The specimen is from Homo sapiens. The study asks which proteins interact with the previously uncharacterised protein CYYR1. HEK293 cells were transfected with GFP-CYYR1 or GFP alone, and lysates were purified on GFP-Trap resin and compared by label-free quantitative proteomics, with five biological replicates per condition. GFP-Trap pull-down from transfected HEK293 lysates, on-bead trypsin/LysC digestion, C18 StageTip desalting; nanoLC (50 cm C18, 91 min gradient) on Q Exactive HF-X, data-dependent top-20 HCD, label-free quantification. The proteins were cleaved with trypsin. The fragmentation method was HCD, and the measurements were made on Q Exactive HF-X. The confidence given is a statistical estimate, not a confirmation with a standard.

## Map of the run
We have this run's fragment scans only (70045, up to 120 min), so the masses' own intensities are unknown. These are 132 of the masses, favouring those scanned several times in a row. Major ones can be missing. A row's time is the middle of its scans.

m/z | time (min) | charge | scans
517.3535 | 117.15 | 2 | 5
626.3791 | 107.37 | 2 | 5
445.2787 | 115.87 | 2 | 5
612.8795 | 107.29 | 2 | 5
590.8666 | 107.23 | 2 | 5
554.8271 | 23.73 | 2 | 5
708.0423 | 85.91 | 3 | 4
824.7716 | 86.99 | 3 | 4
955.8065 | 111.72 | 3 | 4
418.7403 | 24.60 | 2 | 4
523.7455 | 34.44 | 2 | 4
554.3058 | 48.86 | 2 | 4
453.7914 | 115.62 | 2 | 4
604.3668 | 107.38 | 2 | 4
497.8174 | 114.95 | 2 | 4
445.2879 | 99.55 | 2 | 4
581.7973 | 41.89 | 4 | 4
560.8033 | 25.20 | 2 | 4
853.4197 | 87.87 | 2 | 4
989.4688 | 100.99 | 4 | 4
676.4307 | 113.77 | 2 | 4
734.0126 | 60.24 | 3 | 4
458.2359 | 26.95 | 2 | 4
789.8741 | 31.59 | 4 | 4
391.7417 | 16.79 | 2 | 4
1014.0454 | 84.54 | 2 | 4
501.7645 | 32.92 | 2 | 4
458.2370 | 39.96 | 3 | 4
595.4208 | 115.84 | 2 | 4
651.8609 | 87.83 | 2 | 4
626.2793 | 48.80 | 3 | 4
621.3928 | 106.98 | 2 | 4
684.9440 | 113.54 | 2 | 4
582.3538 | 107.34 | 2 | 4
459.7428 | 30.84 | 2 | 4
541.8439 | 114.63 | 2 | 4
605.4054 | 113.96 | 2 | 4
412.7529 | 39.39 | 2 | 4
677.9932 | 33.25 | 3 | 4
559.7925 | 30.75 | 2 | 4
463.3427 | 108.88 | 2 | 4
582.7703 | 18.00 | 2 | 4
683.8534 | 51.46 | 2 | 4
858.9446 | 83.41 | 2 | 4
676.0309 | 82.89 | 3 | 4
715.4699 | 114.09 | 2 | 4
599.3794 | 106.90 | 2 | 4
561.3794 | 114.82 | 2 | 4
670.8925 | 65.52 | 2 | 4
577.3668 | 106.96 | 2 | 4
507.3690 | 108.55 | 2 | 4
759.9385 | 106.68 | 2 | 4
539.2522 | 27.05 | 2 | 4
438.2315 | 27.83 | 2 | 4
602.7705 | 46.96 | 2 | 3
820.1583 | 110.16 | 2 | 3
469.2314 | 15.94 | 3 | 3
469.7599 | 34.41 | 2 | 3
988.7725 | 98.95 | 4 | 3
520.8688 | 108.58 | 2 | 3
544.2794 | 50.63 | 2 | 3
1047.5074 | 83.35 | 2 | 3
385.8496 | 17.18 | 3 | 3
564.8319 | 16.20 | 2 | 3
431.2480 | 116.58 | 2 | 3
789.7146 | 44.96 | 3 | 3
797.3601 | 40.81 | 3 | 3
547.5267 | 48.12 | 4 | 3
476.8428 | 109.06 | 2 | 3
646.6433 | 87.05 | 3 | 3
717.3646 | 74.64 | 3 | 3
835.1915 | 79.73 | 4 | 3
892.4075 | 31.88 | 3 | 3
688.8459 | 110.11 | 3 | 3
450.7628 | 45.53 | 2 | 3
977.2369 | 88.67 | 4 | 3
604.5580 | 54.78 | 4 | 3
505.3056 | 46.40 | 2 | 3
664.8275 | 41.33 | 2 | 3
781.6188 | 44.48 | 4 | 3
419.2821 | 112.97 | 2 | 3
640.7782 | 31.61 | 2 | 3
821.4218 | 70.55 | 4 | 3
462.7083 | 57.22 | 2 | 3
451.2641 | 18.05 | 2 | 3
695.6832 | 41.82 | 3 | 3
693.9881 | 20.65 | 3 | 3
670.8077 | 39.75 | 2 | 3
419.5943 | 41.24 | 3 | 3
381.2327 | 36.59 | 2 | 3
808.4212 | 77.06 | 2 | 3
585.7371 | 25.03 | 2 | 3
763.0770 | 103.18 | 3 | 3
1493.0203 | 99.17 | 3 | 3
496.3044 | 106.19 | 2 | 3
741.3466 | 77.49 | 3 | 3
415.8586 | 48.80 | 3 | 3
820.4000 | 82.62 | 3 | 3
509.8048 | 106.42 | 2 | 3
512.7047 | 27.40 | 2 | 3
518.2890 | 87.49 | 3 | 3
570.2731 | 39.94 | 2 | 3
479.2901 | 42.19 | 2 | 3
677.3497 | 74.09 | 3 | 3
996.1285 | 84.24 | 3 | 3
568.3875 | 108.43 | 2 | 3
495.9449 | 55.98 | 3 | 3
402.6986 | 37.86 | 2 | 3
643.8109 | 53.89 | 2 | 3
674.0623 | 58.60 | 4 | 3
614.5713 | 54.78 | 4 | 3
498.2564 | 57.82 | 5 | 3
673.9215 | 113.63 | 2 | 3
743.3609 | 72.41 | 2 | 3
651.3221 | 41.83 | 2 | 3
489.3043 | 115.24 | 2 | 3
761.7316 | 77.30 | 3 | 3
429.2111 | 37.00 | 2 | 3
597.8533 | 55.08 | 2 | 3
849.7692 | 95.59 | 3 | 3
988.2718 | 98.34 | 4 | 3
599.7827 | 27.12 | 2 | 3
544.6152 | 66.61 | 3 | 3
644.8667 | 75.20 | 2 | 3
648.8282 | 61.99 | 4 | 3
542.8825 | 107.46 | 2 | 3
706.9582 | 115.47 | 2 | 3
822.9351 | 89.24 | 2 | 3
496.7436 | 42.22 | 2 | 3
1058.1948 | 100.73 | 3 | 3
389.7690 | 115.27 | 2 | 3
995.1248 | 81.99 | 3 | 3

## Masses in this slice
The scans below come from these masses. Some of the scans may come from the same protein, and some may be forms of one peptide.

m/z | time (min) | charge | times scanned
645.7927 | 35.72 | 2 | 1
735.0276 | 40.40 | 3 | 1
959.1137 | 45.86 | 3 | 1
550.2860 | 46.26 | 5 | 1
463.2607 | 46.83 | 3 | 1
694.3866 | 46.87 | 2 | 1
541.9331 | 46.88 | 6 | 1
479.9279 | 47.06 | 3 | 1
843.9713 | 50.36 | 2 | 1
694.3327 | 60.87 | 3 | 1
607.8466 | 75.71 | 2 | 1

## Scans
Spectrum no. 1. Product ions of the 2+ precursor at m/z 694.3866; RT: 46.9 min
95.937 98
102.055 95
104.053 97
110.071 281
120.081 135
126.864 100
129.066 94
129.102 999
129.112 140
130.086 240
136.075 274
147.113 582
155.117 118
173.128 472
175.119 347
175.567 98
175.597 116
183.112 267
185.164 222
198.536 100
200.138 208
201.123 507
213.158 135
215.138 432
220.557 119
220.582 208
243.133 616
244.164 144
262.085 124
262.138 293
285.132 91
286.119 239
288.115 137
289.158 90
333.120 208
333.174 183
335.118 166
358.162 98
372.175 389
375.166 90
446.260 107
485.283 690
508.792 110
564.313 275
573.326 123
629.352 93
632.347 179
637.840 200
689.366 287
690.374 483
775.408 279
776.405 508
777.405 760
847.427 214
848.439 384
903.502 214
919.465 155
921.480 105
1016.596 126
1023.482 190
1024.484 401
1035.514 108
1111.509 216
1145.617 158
Ions assigned:
* 102.055 = imm E
* 129.102 = y1-H2O
* 130.086 = y1-NH3
* 147.113 = y1
* 215.138 = a2
* 243.133 = b2
* 262.138 = y2
* 333.174 = y3
* 372.175 = b3
* 446.260 = y4
* 564.313 = y10-H2O²⁺
* 573.326 = y10²⁺
* 629.352 = y6-NH3
* 637.840 = y11²⁺
* 775.408 = y7
* 903.502 = y8
* 1016.596 = y9
Peptide: LEELKESILADK
Confidence: 99%

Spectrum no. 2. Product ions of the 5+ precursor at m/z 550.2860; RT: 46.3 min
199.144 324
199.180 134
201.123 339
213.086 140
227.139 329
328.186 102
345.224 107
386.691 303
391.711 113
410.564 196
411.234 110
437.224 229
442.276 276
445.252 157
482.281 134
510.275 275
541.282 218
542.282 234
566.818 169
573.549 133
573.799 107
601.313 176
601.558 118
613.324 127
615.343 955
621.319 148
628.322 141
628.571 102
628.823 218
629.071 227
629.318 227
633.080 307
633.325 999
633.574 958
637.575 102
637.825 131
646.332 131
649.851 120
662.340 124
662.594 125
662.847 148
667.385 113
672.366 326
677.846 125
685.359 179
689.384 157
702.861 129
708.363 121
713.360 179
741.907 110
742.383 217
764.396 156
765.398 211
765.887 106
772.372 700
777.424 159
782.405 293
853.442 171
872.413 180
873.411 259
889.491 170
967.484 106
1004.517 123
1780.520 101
Ions assigned:
* 201.123 = b2
* 345.224 = y3
* 482.281 = y4
* 613.324 = y5
* 621.319 = y10²⁺
* 685.359 = y11²⁺
* 741.907 = y12²⁺
* 764.396 = y19³⁺
* 777.424 = y13²⁺
* 853.442 = y7-NH3
* 1004.517 = y17-H2O²⁺
Peptide: TVQQHQMVNQALKEEIKEMHGLR
Confidence: 90%

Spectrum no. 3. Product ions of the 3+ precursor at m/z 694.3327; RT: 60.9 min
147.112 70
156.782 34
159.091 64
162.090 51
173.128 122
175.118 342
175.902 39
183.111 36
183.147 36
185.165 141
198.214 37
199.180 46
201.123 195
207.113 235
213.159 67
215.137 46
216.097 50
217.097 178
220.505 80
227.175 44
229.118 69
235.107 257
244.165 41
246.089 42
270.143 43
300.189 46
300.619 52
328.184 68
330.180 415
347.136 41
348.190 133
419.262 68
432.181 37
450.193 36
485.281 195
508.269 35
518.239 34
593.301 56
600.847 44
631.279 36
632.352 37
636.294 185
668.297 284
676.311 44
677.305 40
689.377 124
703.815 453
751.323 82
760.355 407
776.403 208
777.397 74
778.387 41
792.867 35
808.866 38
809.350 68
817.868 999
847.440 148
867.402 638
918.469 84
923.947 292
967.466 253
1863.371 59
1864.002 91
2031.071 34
Ions assigned:
* 173.128 = SL-CO internal
* 175.118 = y1
* 183.111 = SL-H2O internal
* 185.165 = LV-CO internal
* 201.123 = SL internal
* 207.113 = a2
* 213.159 = LV internal
* 216.097 = y4-NH3²⁺
* 217.097 = b2-H2O
* 229.118 = DL internal
* 235.107 = b2
* 300.189 = SLV internal
* 328.184 = LVD internal
* 330.180 = b3-H2O
* 348.190 = b3
* 518.239 = y10²⁺
* 593.301 = b11-NH3²⁺
* 631.279 = y12-NH3²⁺
* 636.294 = y6
* 668.297 = y13²⁺
* 703.815 = y14²⁺
* 751.323 = y7
* 760.355 = y15²⁺
* 809.350 = y16-NH3²⁺
* 817.868 = y16²⁺
* 867.402 = y17²⁺
* 923.947 = y18²⁺
* 967.466 = y19²⁺
Peptide: FSLVDLAGNERGADTSSADR
Confidence: 99%

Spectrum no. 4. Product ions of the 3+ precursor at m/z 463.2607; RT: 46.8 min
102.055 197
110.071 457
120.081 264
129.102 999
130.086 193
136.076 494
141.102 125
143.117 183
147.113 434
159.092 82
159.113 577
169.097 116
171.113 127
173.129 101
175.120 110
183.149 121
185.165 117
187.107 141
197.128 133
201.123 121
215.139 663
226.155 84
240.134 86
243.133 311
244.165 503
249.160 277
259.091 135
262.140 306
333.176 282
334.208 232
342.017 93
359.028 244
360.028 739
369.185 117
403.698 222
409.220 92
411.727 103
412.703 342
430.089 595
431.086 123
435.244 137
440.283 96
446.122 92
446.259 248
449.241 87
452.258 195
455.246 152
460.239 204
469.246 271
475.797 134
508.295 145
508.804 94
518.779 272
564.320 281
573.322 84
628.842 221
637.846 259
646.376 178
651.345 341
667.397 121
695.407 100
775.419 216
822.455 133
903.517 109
Same neutral mass as scan 1, at another charge and at about the same time. Recurring here: that scan's y1, y2, y3, y4, y7, y8, y10²⁺ and y11²⁺.
Ions assigned:
* 102.055 = imm E
* 129.102 = y1-H2O
* 130.086 = y1-NH3
* 147.113 = y1
* 215.139 = a2
* 243.133 = b2
* 262.140 = y2
* 333.176 = y3
* 446.259 = y4
* 452.258 = y8²⁺
* 508.804 = y9²⁺
* 564.320 = y10-H2O²⁺
* 573.322 = y10²⁺
* 628.842 = y11-H2O²⁺
* 637.846 = y11²⁺
* 646.376 = y6
* 775.419 = y7
* 903.517 = y8
Peptide: LEELKESILADK
Confidence: 99%

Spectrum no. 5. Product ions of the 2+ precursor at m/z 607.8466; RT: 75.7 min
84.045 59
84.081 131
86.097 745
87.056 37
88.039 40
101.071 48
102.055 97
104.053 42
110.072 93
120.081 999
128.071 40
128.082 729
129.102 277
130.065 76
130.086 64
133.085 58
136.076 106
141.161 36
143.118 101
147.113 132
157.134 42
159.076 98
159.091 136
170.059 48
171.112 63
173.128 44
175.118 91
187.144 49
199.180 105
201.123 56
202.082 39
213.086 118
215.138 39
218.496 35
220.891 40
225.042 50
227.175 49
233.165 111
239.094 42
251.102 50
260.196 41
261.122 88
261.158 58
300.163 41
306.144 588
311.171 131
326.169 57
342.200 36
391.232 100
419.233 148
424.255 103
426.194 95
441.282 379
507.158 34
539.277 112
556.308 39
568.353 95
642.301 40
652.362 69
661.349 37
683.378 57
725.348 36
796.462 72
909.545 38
Ions assigned: no ion series assigned
Peptide: unidentified

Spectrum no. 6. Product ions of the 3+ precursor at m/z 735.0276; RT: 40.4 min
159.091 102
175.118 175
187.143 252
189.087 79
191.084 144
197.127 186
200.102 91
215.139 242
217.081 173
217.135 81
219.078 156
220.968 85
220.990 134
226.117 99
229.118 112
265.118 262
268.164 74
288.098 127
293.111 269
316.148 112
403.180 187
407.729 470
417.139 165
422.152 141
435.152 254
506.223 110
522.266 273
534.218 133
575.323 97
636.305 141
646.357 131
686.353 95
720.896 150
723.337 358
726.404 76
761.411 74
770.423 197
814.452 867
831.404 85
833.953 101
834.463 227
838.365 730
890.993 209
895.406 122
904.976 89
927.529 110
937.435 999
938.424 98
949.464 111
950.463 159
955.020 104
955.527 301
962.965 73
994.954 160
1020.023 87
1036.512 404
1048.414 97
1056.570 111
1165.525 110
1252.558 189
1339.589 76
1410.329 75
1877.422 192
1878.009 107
Ions assigned:
* 187.143 = a2
* 197.127 = b2-H2O
* 215.139 = b2
* 268.164 = b3-H2O
* 407.729 = y8²⁺
* 575.323 = y5
* 646.357 = y6
* 814.452 = y8
* 895.406 = y16²⁺
* 927.529 = y9
* 950.463 = y17-H2O²⁺
* 962.965 = y18-CH4SO²⁺
* 994.954 = y18²⁺
* 1048.414 = b9
* 1056.570 = y10
Peptide: ITAQENDM[Oxidation]EVELPAAANSRK
Confidence: 90%
Probable second peptide in the scan: MSSEVVDSNPYSR (2+, m/z 735.83): y1 175.118, b2 219.078, b4 435.152, y4 522.266, b5 534.218, y5 636.305, y6 723.337, y7 838.365, y8 937.435

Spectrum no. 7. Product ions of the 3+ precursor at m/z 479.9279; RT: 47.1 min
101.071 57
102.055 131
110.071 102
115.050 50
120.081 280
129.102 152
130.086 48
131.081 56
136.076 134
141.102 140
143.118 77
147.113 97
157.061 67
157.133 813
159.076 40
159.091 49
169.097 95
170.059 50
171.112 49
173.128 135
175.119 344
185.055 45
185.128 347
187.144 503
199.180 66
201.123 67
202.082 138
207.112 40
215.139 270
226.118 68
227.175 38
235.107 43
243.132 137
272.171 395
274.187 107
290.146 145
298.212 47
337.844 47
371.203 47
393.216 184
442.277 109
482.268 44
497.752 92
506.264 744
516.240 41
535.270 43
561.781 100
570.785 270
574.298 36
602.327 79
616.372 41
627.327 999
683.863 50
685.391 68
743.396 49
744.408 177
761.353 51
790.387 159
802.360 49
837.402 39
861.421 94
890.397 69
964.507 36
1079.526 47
Ions assigned:
* 102.055 = imm E
* 157.133 = a2
* 175.119 = y1
* 185.128 = b2
* 199.180 = LL-CO internal
* 215.139 = LE-CO internal
* 227.175 = LL internal
* 243.132 = LE internal
* 290.146 = y2
* 298.212 = b3
* 393.216 = y6²⁺
* 497.752 = y8-NH3²⁺
* 506.264 = y8²⁺
* 516.240 = y4
* 561.781 = y9-H2O²⁺
* 570.785 = y9²⁺
* 627.327 = y10²⁺
* 683.863 = y11²⁺
Peptide: ALLEPELRPEDR
Confidence: 99%

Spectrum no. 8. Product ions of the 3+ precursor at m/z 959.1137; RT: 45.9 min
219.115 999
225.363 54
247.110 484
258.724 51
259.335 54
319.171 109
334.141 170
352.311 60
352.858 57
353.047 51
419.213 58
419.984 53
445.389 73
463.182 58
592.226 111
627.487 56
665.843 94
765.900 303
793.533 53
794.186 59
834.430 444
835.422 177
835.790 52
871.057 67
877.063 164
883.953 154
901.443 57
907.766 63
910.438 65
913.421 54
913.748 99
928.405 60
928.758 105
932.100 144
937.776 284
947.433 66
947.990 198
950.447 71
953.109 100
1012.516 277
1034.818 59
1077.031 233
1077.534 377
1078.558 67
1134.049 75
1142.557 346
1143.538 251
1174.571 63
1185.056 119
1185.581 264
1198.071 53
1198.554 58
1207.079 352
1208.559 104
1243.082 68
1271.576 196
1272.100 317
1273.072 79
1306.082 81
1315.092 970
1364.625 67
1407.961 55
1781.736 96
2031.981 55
Ions assigned:
* 219.115 = a2
* 247.110 = b2
* 334.141 = b3
* 463.182 = b4
* 592.226 = b5
* 665.843 = y13²⁺
* 765.900 = y15²⁺
* 834.430 = y16²⁺
* 883.953 = y17²⁺
* 937.776 = precursor-CH4SO³⁺
* 947.990 = y18²⁺
* 953.109 = precursor-H2O³⁺
* 1012.516 = y19²⁺
* 1077.031 = y20²⁺
* 1077.534 = y20²⁺ iso1
* 1134.049 = y21-NH3²⁺
* 1142.557 = y21²⁺
* 1174.571 = y12
* 1198.071 = y22-H2O²⁺
* 1198.554 = y22-NH3²⁺
* 1207.079 = y22²⁺
* 1271.576 = y23²⁺
* 1306.082 = y24-H2O²⁺
* 1315.092 = y24²⁺
* 1364.625 = y25²⁺
Peptide: M[Oxidation]VSEEMEEQVHSIRGSSSANPVNSVR
Confidence: 99%

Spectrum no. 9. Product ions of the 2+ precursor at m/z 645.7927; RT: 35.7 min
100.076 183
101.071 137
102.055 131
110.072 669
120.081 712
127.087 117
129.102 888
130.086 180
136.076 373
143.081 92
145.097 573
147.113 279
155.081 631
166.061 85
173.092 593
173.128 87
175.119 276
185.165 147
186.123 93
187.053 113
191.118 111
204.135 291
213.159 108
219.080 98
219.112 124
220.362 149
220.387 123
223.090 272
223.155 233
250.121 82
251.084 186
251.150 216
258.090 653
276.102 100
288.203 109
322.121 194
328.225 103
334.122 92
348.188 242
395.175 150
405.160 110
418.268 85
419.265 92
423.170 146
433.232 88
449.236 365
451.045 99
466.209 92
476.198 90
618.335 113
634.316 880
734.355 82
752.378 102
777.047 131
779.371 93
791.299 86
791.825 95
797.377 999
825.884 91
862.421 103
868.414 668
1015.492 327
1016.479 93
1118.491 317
Ions assigned:
* 101.071 = imm Q
* 120.081 = imm F
* 129.102 = y1-H2O
* 130.086 = y1-NH3
* 136.076 = imm Y
* 145.097 = a2
* 147.113 = y1
* 155.081 = b2-H2O
* 173.092 = b2
* 186.123 = y2-H2O
* 191.118 = FA-CO internal
* 204.135 = y2
* 219.112 = FA internal
* 223.090 = CF-CO internal
* 251.084 = CF internal
* 258.090 = b3-H2O
* 276.102 = b3
* 322.121 = CFA internal
* 348.188 = y4
* 395.175 = a4
* 405.160 = b4-H2O
* 423.170 = b4
* 449.236 = y5
* 476.198 = b5-H2O
* 634.316 = y7
* 779.371 = y8-H2O
* 797.377 = y8
* 868.414 = y9
* 1015.492 = y10
* 1118.491 = y11
Peptide: ATCFAYGQTGSGK
Confidence: 99%

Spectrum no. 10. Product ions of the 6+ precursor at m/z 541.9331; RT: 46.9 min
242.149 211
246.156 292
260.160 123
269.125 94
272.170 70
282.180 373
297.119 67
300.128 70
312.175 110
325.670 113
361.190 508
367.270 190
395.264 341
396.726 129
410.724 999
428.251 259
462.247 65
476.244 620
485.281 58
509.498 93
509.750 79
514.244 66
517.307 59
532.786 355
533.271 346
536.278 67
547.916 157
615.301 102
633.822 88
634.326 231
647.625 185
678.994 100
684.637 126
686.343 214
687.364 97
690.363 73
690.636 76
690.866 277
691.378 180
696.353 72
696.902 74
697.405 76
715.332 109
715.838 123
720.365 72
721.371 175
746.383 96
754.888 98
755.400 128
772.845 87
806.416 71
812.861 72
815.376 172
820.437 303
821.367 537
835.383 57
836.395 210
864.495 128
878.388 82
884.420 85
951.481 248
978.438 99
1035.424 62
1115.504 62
Ions assigned:
* 269.125 = b4²⁺
* 300.128 = GGAN internal
* 312.175 = y2
* 325.670 = b5²⁺
* 361.190 = b6²⁺
* 410.724 = b7²⁺
* 476.244 = b8²⁺
* 514.244 = y4
* 532.786 = b9²⁺
* 547.916 = y14³⁺
* 615.301 = y5
* 647.625 = y18³⁺
* 686.343 = y6
* 690.636 = y19³⁺
* 715.332 = y12²⁺
* 715.838 = y12²⁺ iso1
* 721.371 = b6
* 746.383 = b14²⁺
* 772.845 = y13²⁺
* 812.861 = y14-NH3²⁺
* 815.376 = y7
* 820.437 = b7
* 821.367 = y14²⁺
* 878.388 = y15²⁺
* 951.481 = b8
* 978.438 = y8
* 1115.504 = y9
Peptide: NRHEIAVMLLEGGANPDAKDHYEATAMHR
Confidence: 99%

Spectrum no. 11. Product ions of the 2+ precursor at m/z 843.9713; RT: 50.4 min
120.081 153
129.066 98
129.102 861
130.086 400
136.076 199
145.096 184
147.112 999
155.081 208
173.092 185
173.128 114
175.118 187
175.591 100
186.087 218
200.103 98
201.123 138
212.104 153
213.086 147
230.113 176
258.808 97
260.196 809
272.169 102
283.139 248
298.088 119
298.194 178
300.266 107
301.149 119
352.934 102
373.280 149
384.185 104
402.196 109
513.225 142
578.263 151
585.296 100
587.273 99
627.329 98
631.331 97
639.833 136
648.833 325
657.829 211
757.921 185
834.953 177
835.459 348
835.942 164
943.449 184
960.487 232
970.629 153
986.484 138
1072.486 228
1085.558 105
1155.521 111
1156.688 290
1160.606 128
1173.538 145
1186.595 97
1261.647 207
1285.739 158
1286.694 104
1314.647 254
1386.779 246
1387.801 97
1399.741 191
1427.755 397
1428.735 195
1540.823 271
Ions assigned:
* 129.102 = y1-H2O
* 130.086 = y1-NH3
* 145.096 = a2
* 147.112 = y1
* 155.081 = b2-H2O
* 173.092 = b2
* 173.128 = VT-CO internal
* 201.123 = VT internal
* 212.104 = TQ-H2O internal
* 230.113 = TQ internal
* 260.196 = y2
* 283.139 = b3-H2O
* 301.149 = b3
* 373.280 = y3
* 384.185 = b4-H2O
* 402.196 = b4
* 513.225 = b5-H2O
* 585.296 = b11-NH3²⁺
* 648.833 = b12-H2O²⁺
* 657.829 = b12²⁺
* 757.921 = y13²⁺
* 834.953 = precursor-H2O²⁺
* 835.459 = precursor-NH3²⁺
* 970.629 = y8
* 986.484 = b9
* 1085.558 = b10
* 1156.688 = y10
* 1186.595 = b11
* 1285.739 = y11
* 1314.647 = b12
* 1386.779 = y12
* 1399.741 = a13
* 1427.755 = b13
* 1540.823 = b14
Peptide: ATQTEGELRVTQILK
Confidence: 99%

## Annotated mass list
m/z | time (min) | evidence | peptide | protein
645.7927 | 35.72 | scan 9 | ATCFAYGQTGSGK | KIF2C (or a close relative)
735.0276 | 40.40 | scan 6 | ITAQENDM[Oxidation]EVELPAAANSRK | KIF2C
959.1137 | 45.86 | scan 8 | M[Oxidation]VSEEMEEQVHSIRGSSSANPVNSVR | KIF2C
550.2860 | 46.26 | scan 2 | TVQQHQMVNQALKEEIKEMHGLR | BOLA3
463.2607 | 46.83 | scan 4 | LEELKESILADK | PSMD10
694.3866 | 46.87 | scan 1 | LEELKESILADK | PSMD10
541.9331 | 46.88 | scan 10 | NRHEIAVMLLEGGANPDAKDHYEATAMHR | PSMD10
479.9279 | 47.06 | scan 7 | ALLEPELRPEDR | EEF1AKMT4 (or a close relative)
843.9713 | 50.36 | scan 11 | ATQTEGELRVTQILK | BOLA3
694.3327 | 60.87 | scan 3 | FSLVDLAGNERGADTSSADR | KIF2C
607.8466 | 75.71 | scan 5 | unlabelled | -

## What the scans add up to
- Scans 1, 4 and 10: 2 peptides of 26S proteasome non-ATPase regulatory subunit 10 (PSMD10, O75832). These scans cover residues 19-30 and 117-145 of its 226 residues.
- Scans 2 and 11: 2 peptides of BolA-like protein 3 (BOLA3, Q53S33). These scans cover residues 27-41 and 77-99 of its 107 residues.
- Scans 3, 6, 8 and 9: 4 peptides of Kinesin-like protein KIF2C (KIF2C, Q99661). These scans cover residues 122-141, 164-189, 342-354 and 488-507 of its 725 residues. 1 of the peptides could also come from a close relative.